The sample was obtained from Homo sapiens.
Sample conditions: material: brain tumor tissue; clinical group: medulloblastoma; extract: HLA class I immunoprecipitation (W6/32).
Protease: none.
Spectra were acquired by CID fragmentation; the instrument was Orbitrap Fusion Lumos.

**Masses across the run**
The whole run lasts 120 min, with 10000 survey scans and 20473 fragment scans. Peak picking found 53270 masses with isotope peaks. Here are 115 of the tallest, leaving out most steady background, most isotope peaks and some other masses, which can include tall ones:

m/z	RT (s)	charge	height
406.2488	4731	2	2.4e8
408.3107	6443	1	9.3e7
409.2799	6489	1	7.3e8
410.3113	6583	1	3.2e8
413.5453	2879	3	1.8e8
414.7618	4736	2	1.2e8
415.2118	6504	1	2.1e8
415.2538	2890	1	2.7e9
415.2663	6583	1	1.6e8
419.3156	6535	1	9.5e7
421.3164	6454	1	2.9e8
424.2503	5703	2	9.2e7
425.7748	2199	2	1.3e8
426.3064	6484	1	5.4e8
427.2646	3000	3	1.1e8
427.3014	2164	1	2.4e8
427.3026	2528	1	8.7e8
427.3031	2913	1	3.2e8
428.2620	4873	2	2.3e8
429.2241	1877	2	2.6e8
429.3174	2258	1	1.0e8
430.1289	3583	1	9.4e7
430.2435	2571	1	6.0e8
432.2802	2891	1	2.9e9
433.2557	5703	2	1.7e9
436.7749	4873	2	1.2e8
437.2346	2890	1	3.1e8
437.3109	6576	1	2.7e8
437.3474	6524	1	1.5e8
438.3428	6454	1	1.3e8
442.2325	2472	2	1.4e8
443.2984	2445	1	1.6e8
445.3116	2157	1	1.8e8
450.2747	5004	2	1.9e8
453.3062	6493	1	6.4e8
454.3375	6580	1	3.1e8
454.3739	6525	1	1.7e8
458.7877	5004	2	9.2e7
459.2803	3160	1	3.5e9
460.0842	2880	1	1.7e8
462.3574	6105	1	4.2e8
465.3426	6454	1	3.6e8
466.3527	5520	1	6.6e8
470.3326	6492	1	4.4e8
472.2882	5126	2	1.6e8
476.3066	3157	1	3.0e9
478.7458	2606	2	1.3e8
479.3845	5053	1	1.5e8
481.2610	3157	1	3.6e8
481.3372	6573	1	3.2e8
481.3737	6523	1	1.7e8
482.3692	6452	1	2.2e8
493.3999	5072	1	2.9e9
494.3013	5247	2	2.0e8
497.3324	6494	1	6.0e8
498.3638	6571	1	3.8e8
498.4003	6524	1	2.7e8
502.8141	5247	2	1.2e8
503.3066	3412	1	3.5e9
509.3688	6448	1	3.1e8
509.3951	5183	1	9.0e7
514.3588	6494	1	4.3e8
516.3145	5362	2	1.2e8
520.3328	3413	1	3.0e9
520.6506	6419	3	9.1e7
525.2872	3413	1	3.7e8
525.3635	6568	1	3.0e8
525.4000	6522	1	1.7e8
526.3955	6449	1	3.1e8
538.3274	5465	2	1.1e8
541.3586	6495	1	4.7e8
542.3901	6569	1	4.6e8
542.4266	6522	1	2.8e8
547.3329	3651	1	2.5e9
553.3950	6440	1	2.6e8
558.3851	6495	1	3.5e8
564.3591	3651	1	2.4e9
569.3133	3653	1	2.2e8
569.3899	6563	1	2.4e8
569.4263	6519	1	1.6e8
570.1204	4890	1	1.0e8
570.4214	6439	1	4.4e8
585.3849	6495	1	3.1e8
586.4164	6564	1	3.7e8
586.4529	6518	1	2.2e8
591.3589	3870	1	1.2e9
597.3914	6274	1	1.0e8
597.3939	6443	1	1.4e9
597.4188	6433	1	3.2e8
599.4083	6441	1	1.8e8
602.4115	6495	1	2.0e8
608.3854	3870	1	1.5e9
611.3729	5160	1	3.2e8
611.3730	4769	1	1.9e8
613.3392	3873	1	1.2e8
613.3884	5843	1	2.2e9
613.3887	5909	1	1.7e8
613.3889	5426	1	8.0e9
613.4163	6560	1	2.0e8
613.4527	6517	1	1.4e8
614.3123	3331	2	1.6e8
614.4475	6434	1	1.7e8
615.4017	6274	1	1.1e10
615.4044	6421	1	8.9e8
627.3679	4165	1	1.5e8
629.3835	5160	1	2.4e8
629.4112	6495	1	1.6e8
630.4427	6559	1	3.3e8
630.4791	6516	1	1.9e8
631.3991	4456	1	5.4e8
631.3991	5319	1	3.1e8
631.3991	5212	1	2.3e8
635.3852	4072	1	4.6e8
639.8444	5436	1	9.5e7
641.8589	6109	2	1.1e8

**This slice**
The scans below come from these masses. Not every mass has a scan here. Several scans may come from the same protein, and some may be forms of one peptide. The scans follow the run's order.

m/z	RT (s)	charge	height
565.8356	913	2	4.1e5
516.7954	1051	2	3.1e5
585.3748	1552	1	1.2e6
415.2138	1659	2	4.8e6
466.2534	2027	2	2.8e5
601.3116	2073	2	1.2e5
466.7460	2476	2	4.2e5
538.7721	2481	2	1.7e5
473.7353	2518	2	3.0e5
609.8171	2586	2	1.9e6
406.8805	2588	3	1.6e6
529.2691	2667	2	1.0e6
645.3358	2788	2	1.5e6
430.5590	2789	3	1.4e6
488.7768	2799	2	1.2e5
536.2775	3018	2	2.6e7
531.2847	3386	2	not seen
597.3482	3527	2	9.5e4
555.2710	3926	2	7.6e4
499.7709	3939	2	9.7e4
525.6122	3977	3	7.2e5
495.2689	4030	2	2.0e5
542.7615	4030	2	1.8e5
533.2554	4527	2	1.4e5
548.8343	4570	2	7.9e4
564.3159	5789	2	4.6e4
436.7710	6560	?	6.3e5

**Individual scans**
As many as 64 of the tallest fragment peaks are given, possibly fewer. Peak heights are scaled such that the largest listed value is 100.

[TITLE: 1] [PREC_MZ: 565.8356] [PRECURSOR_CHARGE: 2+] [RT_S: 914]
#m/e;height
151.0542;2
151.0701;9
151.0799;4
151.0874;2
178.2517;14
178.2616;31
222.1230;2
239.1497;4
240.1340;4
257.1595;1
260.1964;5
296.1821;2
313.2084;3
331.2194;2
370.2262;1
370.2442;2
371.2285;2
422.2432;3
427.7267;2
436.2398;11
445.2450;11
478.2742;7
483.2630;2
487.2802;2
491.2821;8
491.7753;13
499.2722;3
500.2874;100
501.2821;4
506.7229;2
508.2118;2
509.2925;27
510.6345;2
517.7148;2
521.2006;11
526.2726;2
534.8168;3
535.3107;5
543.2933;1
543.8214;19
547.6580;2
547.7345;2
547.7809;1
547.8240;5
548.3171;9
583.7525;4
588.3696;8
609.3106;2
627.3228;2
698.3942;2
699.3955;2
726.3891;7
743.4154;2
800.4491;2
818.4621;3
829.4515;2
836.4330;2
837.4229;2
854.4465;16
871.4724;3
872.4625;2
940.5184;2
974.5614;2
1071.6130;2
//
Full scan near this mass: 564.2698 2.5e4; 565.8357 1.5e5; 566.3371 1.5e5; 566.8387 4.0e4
Peptide candidates: {"RRTETVQKL": "99%"}
Marked peaks: internal QK 257.1595, y2 260.1964, b2-NH3 296.1821, b2 313.2084, y3-H2O 370.2442, y3-NH3 371.2285, b7-NH3^2 427.7267, b7^2 436.2398, b8-H2O^2 491.2821, b8-NH3^2 491.7753, b8^2 500.2874, b4-NH3 526.2726, b4 543.2933, y5 588.3696, b5-NH3 627.3228, y6-H2O 699.3955, b6-NH3 726.3891, b6 743.4154, y7-H2O 800.4491, y7 818.4621, b7-NH3 854.4465, b7 871.4724, y8 974.5614

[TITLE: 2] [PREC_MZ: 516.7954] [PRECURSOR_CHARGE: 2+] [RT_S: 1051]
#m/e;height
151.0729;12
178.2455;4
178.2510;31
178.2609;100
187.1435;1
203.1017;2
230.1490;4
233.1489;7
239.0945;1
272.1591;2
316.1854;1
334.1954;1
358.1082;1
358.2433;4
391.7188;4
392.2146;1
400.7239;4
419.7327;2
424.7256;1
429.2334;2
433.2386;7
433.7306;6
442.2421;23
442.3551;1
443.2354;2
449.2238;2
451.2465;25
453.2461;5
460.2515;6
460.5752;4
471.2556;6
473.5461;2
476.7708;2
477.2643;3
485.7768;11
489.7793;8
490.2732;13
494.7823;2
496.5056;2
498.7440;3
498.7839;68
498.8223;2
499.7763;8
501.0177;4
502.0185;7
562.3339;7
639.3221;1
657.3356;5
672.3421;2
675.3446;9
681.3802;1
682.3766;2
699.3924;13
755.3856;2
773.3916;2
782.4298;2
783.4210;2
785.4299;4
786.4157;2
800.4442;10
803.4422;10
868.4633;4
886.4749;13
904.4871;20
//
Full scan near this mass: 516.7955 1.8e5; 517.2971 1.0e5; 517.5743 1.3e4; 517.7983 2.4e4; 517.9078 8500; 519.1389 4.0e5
Peptide candidates: {"KTKGFHTTI": "99%"}
Marked peaks: b2 230.1490, y2 233.1489, y3-H2O 316.1854, y3 334.1954, b3 358.2433, b7-H2O^2 391.7188, b7-NH3^2 392.2146, b7^2 400.7239, b8-H2O^2 442.2421, b8^2 451.2465, y4-H2O 453.2461, y4 471.2556, b5 562.3339, y6-H2O 657.3356, y6 675.3446, b6-H2O 681.3802, b6 699.3924, b7-H2O 782.4298, b7-NH3 783.4210, y7-H2O 785.4299, y7-NH3 786.4157, b7 800.4442, y7 803.4422, y8-H2O 886.4749, y8 904.4871

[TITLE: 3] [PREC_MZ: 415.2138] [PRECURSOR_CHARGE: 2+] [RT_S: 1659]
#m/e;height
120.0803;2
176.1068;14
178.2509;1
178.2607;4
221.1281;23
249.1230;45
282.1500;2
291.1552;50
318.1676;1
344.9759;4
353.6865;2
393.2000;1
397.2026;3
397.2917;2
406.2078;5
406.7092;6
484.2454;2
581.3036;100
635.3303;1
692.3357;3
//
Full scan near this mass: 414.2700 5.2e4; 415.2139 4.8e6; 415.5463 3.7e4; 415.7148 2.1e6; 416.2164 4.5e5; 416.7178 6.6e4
Peptide candidates: {"FTPAVHAS": "90%"}
Marked peaks: imm(F) 120.0803, a2 221.1281, b2 249.1230, y6-H2O^2 282.1500, y6^2 291.1552, b6-H2O^2 318.1676, b7-H2O^2 353.6865, precursor-H2O^2 406.2078, y5 484.2454, y6 581.3036, b6-H2O 635.3303

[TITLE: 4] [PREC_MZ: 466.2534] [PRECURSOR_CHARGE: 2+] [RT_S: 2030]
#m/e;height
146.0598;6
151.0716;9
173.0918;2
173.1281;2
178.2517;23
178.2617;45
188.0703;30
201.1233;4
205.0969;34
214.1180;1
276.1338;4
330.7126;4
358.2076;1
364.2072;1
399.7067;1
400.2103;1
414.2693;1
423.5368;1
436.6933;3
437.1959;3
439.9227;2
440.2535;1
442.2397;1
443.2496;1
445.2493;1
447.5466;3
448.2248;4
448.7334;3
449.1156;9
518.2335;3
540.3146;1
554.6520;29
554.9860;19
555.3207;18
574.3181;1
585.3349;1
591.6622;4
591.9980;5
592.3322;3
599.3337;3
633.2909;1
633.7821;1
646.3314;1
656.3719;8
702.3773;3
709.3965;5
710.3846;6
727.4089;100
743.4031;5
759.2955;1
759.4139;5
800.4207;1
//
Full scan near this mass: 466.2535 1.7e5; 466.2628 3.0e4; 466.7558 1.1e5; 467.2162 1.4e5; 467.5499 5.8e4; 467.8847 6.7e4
Peptide candidates: {"ATLKGNAAW": "99%"}
Marked peaks: b2 173.0918, y1 205.0969, y2 276.1338, b8^2 364.2072, b4 414.2693, y5 518.2335, b6 585.3349, y6 646.3314, b7 656.3719, b8-H2O 709.3965, b8-NH3 710.3846, b8 727.4089, y7 759.4139

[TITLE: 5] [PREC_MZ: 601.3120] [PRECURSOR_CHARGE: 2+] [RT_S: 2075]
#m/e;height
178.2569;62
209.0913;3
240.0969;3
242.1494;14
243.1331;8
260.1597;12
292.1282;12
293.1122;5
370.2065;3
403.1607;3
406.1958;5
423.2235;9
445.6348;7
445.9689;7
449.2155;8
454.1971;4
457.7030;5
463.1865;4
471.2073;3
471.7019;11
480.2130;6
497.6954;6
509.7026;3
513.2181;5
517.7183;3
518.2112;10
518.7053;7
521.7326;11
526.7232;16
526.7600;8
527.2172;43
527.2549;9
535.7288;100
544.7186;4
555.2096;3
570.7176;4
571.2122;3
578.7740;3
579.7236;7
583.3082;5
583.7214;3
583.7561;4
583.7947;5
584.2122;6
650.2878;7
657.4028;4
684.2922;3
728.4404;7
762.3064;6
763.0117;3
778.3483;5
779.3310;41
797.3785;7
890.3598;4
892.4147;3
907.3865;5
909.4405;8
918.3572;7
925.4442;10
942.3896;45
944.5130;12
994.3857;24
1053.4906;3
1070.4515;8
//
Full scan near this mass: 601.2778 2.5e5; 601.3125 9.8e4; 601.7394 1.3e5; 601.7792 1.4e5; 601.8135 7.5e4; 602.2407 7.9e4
Peptide candidates: {"QESEARIQQL": "85%"}
Marked peaks: b2-H2O 240.0969, y2-H2O 242.1494, y2-NH3 243.1331, y2 260.1597, y3-H2O 370.2065, b9-H2O^2 526.7600, b5-H2O 527.2172, b9-NH3^2 527.2549, y5 657.4028, b6-NH3 684.2922, y6 728.4404, b7-NH3 797.3785, b8-NH3 925.4442, y8 944.5130, b9-NH3 1053.4906
Apparently also in the isolation window: YERSNEYQL, charge 2, m/z 601.28; its peaks: b2 293.1122, y3 423.2235, b3 449.2155, b5 650.2878, b6 779.3310, y7 909.4405, b7 942.3896, b8 1070.4515

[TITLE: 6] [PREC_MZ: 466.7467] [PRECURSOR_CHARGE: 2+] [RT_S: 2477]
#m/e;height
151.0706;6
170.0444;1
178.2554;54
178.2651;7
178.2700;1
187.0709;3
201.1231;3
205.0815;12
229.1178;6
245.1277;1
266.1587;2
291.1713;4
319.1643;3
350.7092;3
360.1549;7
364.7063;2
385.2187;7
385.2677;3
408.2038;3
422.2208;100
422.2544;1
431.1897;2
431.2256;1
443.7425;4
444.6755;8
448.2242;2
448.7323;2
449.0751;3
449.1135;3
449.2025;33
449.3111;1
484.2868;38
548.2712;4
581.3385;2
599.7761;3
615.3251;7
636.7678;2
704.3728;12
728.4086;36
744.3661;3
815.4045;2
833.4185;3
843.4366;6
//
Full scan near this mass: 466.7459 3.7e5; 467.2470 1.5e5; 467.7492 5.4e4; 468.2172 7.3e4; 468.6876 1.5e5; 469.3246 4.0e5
Peptide candidates: {"VERVPFDA": "99%"}
Marked peaks: y2-H2O 187.0709, a2 201.1231, y2 205.0815, b2 229.1178, internal PF 245.1277, b5^2 291.1713, internal PFD 360.1549, b6^2 364.7063, b3 385.2187, y7-H2O^2 408.2038, b7^2 422.2208, y4-H2O 431.1897, y4 449.2025, b4 484.2868, y5 548.2712, b5 581.3385, y6 704.3728, b6 728.4086, y7-H2O 815.4045, y7 833.4185, b7 843.4366

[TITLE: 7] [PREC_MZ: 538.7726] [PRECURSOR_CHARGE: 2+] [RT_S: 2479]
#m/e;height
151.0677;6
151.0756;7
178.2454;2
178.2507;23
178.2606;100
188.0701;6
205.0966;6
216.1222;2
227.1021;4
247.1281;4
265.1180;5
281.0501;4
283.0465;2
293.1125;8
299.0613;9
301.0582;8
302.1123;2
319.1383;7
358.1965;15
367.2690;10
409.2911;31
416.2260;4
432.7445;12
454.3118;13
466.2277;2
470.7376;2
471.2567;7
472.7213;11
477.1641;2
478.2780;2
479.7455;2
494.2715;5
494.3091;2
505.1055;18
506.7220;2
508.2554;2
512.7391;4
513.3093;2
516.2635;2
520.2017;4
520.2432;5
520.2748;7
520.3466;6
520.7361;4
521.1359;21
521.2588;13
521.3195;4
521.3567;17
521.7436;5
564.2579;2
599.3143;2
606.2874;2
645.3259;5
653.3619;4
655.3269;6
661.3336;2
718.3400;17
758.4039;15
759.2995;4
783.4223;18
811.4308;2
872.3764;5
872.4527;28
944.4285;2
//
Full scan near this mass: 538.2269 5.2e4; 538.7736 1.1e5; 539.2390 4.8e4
Peptide candidates: {"KVNESSLNW": "90%"}
Marked peaks: y1 205.0966, y2-NH3 302.1123, y2 319.1383, b4 471.2567, y5 606.2874, b6 645.3259, b7 758.4039, b8 872.4527
Apparently also in the isolation window: YEKPEAPEL, charge 2, m/z 538.27; its peaks: b2 293.1125, y3 358.1965, y6 655.3269, b6 718.3400, y7 783.4223

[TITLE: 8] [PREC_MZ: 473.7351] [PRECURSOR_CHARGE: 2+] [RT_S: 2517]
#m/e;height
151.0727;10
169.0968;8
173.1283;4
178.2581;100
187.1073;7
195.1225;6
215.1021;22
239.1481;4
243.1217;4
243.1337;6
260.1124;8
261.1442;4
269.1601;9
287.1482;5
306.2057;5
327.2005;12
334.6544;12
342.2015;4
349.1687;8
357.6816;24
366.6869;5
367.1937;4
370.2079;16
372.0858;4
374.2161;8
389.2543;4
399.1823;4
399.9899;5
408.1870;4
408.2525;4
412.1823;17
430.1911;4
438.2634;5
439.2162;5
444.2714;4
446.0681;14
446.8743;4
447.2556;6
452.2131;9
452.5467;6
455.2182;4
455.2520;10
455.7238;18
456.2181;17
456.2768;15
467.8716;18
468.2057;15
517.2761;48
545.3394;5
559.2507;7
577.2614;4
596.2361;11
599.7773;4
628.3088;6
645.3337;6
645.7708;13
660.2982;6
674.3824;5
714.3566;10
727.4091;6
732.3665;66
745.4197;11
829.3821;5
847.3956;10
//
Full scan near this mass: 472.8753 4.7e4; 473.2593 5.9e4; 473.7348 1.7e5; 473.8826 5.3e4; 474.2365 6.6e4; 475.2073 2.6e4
Peptide candidates: {"VDSQFTHL": "99%"}
Marked peaks: a2 187.1073, b2 215.1021, y2 269.1601, y6-H2O^2 357.6816, y6^2 366.6869, y3 370.2079, b7-H2O^2 399.1823, b7^2 408.1870, b4-H2O 412.1823, b4 430.1911, y4 517.2761, b5-H2O 559.2507, b5 577.2614, y5-NH3 628.3088, y5 645.3337, b6-H2O 660.2982, y6-H2O 714.3566, y6 732.3665, y7-H2O 829.3821, y7 847.3956
Apparently also in the isolation window: SLAEGLRTV, charge 2, m/z 473.27; its peaks: y5 545.3394, y6 674.3824, b7 727.4091, y7 745.4197

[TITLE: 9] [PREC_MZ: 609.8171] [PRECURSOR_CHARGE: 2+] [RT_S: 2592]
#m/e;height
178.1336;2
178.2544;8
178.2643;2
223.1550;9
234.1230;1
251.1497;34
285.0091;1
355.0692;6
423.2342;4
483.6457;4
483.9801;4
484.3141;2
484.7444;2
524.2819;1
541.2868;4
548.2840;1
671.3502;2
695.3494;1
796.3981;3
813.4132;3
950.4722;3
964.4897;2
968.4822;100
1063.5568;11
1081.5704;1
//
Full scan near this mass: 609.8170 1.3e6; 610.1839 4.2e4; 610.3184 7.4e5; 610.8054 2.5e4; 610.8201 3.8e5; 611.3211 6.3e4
Peptide candidates: {"HLPAEFTPAVH": "99%"}
Marked peaks: a2 223.1550, b2 251.1497, y4 423.2342, y9^2 484.7444, y5 524.2819, y10^2 541.2868, b5 548.2840, y6 671.3502, b6 695.3494, b7 796.3981, y9-H2O 950.4722, b9 964.4897, y9 968.4822, b10 1063.5568, y10 1081.5704

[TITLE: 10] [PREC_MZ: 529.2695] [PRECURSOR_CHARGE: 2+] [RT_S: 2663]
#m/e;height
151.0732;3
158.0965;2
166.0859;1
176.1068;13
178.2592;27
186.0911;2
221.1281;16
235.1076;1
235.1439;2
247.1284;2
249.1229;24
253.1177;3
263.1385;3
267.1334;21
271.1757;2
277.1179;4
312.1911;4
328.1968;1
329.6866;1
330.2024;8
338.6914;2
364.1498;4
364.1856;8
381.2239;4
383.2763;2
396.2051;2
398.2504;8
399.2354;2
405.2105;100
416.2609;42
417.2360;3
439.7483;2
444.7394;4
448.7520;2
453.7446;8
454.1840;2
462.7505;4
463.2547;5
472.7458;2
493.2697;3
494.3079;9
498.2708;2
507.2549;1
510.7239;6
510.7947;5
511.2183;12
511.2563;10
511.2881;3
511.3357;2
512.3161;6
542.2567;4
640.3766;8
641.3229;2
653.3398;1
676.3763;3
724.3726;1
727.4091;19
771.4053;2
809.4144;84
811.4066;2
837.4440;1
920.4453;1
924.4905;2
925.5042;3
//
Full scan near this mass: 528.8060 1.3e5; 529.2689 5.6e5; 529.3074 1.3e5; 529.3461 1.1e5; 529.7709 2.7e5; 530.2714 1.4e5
Compared with scan 3, the neutral mass is about 228.11 Da heavier. Recurring here: scan 3's b2. Moved by the same mass, divided by the ion's charge: scan 3's y6 to 809.4144 (y8 here), y6^2 to 405.2105 (y8^2 here).
Peptide candidates: {"FTPAVHASLD": "99%"}
Marked peaks: a2 221.1281, y2 247.1284, b2 249.1229, y8-H2O^2 396.2051, y8^2 405.2105, b9-H2O^2 453.7446, b9^2 462.7505, b5-H2O 498.2708, y5 542.2567, y6 641.3229, b6 653.3398, b7 724.3726, y8 809.4144, b8 811.4066, b9 924.4905
Apparently also in the isolation window: RLIQESPTL, charge 2, m/z 528.81; its peaks: y3 330.2024, b3 383.2763, y4 417.2360, b4 511.3357, b5 640.3766, b6 727.4091, b8 925.5042

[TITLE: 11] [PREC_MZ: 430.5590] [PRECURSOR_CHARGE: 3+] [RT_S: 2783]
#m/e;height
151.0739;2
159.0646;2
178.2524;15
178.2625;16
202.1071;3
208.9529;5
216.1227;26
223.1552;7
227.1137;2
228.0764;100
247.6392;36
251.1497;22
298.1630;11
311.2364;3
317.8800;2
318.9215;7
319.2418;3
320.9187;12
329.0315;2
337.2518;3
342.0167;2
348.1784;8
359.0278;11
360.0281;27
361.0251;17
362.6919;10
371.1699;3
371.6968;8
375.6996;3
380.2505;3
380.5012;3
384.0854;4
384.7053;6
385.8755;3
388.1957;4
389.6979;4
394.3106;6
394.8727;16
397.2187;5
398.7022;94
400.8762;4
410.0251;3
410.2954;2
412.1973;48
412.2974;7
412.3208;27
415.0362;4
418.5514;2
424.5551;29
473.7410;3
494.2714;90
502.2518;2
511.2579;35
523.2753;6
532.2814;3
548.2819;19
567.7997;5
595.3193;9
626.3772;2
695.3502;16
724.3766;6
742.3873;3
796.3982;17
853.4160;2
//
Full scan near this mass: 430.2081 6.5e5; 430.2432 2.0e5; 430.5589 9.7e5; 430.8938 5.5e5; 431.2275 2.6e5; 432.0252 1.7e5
Relative to scan 9, the neutral mass is about 71.04 Da heavier. Recurring here: scan 9's b2, b5, b6 and b7. Moved by the same mass: that scan's y4 to 494.2714 (y5 here), y5 to 595.3193 (y6 here), y6 to 742.3873 (y7 here).
Peptide candidates: {"HLPAEFTPAVHA": "99%"}
Marked peaks: a2 223.1552, y2 227.1137, y5^2 247.6392, b2 251.1497, y6^2 298.1630, b6^2 348.1784, y7-H2O^2 362.6919, y7^2 371.6968, b7-H2O^2 389.6979, y4 397.2187, b7^2 398.7022, precursor-H2O^3 424.5551, b9-H2O^2 473.7410, y5 494.2714, y10-H2O^2 511.2579, b10-H2O^2 523.2753, b10^2 532.2814, b5 548.2819, y11-H2O^2 567.7997, y6 595.3193, b6 695.3502, y7-H2O 724.3766, y7 742.3873, b7 796.3982, y8-H2O 853.4160

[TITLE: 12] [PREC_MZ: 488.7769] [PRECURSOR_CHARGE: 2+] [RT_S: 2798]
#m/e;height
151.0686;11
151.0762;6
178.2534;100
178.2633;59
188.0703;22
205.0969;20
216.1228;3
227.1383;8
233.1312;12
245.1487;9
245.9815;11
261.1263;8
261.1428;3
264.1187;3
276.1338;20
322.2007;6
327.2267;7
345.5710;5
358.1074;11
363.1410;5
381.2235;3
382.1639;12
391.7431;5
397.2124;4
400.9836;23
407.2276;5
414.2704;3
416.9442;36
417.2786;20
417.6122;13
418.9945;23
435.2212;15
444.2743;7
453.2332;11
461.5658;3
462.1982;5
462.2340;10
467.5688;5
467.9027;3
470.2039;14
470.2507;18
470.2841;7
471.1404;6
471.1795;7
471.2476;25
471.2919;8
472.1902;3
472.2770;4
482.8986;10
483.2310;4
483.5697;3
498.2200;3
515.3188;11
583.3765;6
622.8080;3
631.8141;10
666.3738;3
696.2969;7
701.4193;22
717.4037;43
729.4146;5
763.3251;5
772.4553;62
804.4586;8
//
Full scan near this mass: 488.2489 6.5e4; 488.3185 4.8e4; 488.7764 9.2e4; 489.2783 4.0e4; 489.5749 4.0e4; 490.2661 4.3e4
Peptide candidates: {"TAKITSVAW": "99%"}
Marked peaks: y1 205.0969, y2 276.1338, b4 414.2704, y4 462.2340, b5 515.3188, b7 701.4193, b8 772.4553, y7 804.4586

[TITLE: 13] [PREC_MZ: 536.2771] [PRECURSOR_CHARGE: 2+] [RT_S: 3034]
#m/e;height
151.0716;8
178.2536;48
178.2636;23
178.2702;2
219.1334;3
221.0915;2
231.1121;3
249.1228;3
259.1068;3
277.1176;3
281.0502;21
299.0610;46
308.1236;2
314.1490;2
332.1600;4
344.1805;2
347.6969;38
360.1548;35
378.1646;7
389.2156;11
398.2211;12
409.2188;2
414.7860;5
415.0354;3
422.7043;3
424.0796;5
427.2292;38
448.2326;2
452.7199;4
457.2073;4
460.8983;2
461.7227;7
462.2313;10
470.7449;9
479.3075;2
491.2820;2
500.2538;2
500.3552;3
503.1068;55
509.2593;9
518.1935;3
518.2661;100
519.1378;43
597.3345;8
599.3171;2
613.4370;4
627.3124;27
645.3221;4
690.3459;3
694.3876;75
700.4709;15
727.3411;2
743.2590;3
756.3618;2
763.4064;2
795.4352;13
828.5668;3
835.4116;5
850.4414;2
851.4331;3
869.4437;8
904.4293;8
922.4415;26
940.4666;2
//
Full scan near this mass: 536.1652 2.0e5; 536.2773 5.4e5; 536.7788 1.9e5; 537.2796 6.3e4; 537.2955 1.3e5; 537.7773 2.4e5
Peptide candidates: {"EFTPAVHASL": "99%"}
Marked peaks: y2 219.1334, a2 249.1228, b2-H2O 259.1068, b2 277.1176, y7^2 347.6969, b3-H2O 360.1548, b3 378.1646, y8-H2O^2 389.2156, y8^2 398.2211, y4-H2O 409.2188, y4 427.2292, b4-H2O 457.2073, b9-H2O^2 461.7227, y6 597.3345, b6-H2O 627.3124, b6 645.3221, y7 694.3876, y8 795.4352, b8-H2O 835.4116, b9-H2O 922.4415

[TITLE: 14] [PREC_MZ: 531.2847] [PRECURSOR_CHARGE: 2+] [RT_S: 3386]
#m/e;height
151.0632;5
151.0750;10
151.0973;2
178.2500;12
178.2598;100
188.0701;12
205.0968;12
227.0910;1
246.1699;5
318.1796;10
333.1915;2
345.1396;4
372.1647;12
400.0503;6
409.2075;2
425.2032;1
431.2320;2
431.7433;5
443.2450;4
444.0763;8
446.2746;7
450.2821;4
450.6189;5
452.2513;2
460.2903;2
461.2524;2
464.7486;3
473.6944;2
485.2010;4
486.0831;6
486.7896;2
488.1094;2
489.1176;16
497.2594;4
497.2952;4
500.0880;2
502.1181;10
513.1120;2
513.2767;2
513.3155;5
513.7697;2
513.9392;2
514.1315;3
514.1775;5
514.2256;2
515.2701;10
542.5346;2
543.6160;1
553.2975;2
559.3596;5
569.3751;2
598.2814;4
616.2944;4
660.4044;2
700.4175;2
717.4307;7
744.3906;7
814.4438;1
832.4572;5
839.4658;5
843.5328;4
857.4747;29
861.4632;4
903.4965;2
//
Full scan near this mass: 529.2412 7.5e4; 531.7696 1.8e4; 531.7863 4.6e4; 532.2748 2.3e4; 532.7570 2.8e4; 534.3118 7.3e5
Peptide candidates: {"ASADGTIKLW": "99%"}
Marked peaks: y1 205.0968, y2 318.1796, b4 345.1396, y8-H2O^2 443.2450, y3 446.2746, y8^2 452.2513, b6-H2O 485.2010, y4 559.3596, b7-H2O 598.2814, b7 616.2944, y5 660.4044, y6 717.4307, b8 744.3906, y7-H2O 814.4438, y7 832.4572, b9-H2O 839.4658, b9 857.4747, y8 903.4965

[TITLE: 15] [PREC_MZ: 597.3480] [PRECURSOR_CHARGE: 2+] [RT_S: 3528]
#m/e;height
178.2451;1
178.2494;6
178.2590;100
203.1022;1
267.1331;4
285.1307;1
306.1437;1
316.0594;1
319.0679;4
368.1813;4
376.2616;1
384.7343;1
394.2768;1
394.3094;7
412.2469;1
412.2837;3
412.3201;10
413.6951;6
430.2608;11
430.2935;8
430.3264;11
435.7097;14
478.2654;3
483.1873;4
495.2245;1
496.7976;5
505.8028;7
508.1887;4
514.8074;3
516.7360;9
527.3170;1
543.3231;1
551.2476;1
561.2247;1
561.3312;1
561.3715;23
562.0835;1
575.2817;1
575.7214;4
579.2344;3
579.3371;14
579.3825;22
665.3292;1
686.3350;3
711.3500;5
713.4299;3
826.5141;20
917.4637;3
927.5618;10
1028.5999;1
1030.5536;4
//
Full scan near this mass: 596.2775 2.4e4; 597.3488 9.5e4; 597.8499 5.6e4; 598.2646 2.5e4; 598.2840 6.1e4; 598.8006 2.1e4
Peptide candidates: {"ITLRQTITTF": "80%"}
Marked peaks: y2 267.1331, y3 368.1813, b9-H2O^2 505.8028, b9^2 514.8074, b6 713.4299, b7 826.5141, b8 927.5618, b9 1028.5999

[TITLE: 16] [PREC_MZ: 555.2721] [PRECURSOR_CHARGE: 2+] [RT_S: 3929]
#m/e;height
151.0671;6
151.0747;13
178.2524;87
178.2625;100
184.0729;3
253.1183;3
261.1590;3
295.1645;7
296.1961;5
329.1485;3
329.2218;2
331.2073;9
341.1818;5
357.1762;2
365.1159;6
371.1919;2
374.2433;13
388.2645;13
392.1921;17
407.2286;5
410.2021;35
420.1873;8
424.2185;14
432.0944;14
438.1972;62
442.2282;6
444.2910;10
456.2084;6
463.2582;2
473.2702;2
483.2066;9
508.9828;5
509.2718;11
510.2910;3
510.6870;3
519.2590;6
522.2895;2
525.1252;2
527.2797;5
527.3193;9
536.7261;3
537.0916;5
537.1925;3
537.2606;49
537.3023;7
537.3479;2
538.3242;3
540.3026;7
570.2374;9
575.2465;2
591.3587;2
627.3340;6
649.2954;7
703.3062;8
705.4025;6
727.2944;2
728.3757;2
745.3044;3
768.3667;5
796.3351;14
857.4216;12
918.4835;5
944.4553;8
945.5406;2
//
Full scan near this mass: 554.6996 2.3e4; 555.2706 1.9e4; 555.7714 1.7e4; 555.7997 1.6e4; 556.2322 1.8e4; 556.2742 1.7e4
Peptide candidates: {"LSLPESTESF": "90%"}
Marked peaks: y2 253.1183, b3-H2O 296.1961, y4 483.2066, b5-H2O 522.2895, b5 540.3026, y5 570.2374, b6 627.3340, b7 728.3757, y7 796.3351, b8 857.4216, b9 944.4553

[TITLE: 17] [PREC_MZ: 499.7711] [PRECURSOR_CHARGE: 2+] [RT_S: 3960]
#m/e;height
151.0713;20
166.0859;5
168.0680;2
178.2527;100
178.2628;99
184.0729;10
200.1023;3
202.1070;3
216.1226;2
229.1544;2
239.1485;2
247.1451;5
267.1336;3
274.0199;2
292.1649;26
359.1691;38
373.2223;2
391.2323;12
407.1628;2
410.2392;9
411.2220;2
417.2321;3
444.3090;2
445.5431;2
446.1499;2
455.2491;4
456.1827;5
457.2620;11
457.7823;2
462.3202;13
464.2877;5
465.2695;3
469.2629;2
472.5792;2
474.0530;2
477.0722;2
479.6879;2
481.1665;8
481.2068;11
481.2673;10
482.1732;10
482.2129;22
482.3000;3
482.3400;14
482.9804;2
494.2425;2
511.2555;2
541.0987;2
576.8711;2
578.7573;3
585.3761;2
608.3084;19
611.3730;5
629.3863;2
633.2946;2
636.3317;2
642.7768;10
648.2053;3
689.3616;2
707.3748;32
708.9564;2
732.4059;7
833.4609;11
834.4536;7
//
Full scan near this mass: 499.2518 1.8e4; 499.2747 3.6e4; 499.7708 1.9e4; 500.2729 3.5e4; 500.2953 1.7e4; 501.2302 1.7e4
Peptide candidates: {"YKVPPFTF": "85%"}
Marked peaks: y1 166.0859, y2 267.1336, b2 292.1649, b3-H2O 373.2223, b3 391.2323, b7^2 417.2321, y4 511.2555, y5 608.3084, y6-H2O 689.3616, y6 707.3748, b6 732.4059, b7 833.4609

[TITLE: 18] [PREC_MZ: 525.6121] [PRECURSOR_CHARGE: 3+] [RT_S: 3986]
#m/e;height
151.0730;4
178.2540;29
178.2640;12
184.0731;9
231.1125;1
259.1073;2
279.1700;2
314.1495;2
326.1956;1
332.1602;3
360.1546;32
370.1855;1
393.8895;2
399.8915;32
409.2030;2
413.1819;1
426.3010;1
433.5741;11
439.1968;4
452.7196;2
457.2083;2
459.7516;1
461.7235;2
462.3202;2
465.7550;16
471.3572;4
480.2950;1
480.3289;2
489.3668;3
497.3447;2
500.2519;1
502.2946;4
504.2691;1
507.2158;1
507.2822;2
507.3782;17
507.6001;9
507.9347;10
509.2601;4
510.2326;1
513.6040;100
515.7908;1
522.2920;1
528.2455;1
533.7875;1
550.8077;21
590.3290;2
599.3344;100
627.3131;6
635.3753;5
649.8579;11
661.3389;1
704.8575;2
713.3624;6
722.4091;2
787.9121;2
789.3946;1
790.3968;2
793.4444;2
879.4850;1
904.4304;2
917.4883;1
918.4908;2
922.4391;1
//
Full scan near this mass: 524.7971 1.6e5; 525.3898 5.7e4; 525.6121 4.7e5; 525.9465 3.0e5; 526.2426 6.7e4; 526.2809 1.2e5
Against scan 13, this peptide measures about 503.27 Da heavier. Shifted by that mass, divided by the ion's charge: scan 13's y2 to 722.4091 (y6 here), y7^2 to 599.3344 (y11^2 here), y8^2 to 649.8579 (y12^2 here).
Peptide candidates: {"EFTPAVHASLDKFL": "99%"}
Marked peaks: b2-H2O 259.1073, y2 279.1700, b3-H2O 360.1546, y11^3 399.8915, y12^3 433.5741, b4-H2O 457.2083, b9-H2O^2 461.7235, y8^2 465.7550, y4 522.2920, b5-H2O 528.2455, y10^2 550.8077, y11-H2O^2 590.3290, y11^2 599.3344, b6-H2O 627.3131, y5 635.3753, y12^2 649.8579, b13-H2O^2 713.3624, y6 722.4091, precursor^2 787.9121, y7 793.4444, b9-H2O 922.4391

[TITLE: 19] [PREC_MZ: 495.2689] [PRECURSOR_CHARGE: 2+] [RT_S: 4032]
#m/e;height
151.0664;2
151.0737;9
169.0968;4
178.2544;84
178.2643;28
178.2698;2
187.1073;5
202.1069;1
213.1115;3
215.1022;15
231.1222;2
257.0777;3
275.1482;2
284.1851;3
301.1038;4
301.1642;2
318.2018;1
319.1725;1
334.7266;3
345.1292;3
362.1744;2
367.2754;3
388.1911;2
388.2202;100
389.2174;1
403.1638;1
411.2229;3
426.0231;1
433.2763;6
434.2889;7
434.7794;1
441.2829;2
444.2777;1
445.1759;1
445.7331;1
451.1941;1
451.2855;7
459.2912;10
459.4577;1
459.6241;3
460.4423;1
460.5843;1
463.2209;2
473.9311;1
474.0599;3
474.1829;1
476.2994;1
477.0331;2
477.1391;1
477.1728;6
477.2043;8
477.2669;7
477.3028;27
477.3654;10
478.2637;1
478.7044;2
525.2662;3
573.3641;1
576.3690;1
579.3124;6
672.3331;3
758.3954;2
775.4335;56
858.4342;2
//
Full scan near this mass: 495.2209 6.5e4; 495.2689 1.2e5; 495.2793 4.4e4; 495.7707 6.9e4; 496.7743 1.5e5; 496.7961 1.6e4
Peptide candidates: {"VDPVNSVFL": "95%"}
Marked peaks: a2 187.1073, b2 215.1022, b4 411.2229, b5 525.2662, y5 579.3124, y7 775.4335, b8 858.4342

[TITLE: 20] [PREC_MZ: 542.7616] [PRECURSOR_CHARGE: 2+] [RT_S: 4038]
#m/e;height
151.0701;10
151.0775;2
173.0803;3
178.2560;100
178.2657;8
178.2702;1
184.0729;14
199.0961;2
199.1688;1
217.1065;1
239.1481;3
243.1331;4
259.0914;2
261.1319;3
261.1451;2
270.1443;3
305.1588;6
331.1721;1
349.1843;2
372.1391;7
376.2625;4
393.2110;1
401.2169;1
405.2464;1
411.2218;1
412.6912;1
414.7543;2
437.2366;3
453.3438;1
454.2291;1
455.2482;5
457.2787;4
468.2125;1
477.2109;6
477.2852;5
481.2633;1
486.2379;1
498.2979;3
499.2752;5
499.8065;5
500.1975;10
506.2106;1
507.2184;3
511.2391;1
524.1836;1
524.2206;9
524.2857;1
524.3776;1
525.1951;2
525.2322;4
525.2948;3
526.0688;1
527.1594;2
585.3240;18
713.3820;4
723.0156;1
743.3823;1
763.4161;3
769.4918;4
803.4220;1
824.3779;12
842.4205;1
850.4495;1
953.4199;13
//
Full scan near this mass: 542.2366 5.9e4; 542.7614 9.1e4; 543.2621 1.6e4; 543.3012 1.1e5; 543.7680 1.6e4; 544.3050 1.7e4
Peptide candidates: {"[Acetyl]-AEEQPQVEL": "99%"}
Marked peaks: y2-H2O 243.1331, y2 261.1451, b3 372.1391, internal PQVE 454.2291, b4 500.1975, y5 585.3240, y6 713.3820, b7 824.3779, y7 842.4205, b8 953.4199

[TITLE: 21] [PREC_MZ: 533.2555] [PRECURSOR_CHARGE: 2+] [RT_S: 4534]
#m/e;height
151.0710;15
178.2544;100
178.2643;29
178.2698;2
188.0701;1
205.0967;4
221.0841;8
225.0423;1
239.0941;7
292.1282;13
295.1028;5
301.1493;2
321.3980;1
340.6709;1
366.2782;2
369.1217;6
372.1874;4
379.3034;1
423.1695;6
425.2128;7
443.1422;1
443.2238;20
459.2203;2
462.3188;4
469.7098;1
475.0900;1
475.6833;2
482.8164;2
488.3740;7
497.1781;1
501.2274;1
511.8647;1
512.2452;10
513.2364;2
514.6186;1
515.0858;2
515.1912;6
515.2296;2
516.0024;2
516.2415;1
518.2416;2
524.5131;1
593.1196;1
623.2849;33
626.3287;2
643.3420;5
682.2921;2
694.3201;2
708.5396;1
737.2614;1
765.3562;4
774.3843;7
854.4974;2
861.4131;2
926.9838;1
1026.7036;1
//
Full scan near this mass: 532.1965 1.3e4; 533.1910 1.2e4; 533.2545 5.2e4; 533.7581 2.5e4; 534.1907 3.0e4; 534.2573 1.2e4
Peptide candidates: {"NSVAASLMSW": "99%"}
Marked peaks: y1 205.0967, y2 292.1282, b3 301.1493, b4 372.1874, y3 423.1695, b5-H2O 425.2128, b5 443.2238, b6-H2O 512.2452, y4-H2O 518.2416, y5 623.2849, b7 643.3420, y6 694.3201, y7 765.3562, b8 774.3843, b9 861.4131

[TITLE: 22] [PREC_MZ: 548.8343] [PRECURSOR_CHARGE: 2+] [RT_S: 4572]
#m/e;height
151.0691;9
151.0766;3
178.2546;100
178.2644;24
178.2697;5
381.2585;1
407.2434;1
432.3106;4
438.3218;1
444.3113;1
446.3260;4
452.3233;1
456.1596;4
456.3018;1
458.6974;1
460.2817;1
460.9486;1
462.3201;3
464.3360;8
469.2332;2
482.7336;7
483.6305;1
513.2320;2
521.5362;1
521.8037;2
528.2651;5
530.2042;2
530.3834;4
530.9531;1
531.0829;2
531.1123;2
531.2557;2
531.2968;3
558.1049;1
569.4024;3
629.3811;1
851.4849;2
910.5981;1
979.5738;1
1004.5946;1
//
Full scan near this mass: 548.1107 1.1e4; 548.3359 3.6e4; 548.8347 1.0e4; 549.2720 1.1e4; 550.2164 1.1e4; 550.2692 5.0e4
Peptide candidates: {"GELDLPILKV": "90%"}
Marked peaks: b5 528.2651, y5 569.4024, b8 851.4849, y8 910.5981, b9 979.5738

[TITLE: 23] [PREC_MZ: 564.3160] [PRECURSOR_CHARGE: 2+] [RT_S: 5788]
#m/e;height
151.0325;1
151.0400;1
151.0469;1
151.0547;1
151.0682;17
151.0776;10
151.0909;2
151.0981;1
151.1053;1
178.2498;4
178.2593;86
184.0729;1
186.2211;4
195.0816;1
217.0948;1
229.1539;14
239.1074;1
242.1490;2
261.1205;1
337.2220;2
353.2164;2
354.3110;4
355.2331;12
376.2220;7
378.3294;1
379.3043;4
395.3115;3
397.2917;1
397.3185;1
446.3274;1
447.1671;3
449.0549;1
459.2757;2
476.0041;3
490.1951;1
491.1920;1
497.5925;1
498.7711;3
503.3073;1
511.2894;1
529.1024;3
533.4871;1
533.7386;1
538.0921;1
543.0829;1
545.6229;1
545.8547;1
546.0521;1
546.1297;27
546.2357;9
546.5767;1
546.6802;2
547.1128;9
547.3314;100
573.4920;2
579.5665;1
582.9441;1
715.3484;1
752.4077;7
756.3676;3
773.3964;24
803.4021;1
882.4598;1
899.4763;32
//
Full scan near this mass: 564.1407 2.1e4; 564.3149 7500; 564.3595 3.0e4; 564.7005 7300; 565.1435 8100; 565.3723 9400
Peptide candidates: {"QIIPWNFPL": "98%"}
Marked peaks: y2 229.1539, b2 242.1490, b3-H2O 337.2220, b3 355.2331, y3 376.2220, b6 752.4077, y6-NH3 756.3676, y6 773.3964, b7 899.4763

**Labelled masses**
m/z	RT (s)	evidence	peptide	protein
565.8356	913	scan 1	RRTETVQKL	CLIC1
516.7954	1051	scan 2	KTKGFHTTI	CNN3
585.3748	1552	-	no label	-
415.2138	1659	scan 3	FTPAVHAS	HBA1 (or a close relative)
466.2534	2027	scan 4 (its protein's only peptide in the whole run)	ATLKGNAAW	EPRS1 (rests on one peptide)
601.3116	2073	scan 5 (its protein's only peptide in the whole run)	QESEARIQQL	SUN2 (rests on one peptide)
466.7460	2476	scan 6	VERVPFDA	GSN
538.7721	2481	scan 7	KVNESSLNW	CNN3
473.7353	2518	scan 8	VDSQFTHL	PRDX2 (or a close relative)
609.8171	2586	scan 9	HLPAEFTPAVH	HBA1 (or a close relative)
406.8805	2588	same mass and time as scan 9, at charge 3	HLPAEFTPAVH	HBA1 (or a close relative)
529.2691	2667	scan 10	FTPAVHASLD	HBA1 (or a close relative)
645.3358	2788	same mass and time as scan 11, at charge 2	HLPAEFTPAVHA	HBA1 (or a close relative)
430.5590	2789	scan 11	HLPAEFTPAVHA	HBA1 (or a close relative)
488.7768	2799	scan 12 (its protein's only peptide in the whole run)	TAKITSVAW	GEMIN5 (rests on one peptide)
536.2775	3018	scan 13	EFTPAVHASL	HBA1 (or a close relative)
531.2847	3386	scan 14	ASADGTIKLW	TBL3
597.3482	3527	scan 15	ITLRQTITTF (uncertain)	NCOA4, if the peptide is right
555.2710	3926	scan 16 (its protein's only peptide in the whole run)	LSLPESTESF	ZNF106 (rests on one peptide)
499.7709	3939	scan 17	YKVPPFTF	CAVIN1
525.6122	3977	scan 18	EFTPAVHASLDKFL	HBA1 (or a close relative)
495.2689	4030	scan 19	VDPVNSVFL	DSP
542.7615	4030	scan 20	[Acetyl]-AEEQPQVEL	CLIC1
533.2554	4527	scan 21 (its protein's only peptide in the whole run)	NSVAASLMSW	IFI6 (rests on one peptide)
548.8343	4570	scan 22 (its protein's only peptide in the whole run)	GELDLPILKV	NVL (rests on one peptide)
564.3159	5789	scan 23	QIIPWNFPL	ALDH1A1 (or a close relative)
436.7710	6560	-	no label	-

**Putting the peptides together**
- Scans 1 and 20: 2 peptides of Chloride intracellular channel protein 1 (CLIC1, O00299). These scans cover residues 2-10 and 50-58 of its 241 residues.
- Scans 2 and 7: 2 peptides of Calponin-3 (CNN3, Q15417). These scans cover residues 72-80 and 130-138 of its 329 residues.
- Scans 3, 9, 10, 11, 13 and 18: 6 peptides of Hemoglobin subunit alpha (HBA1, P69905). These scans cover residues 113-130 of its 142 residues.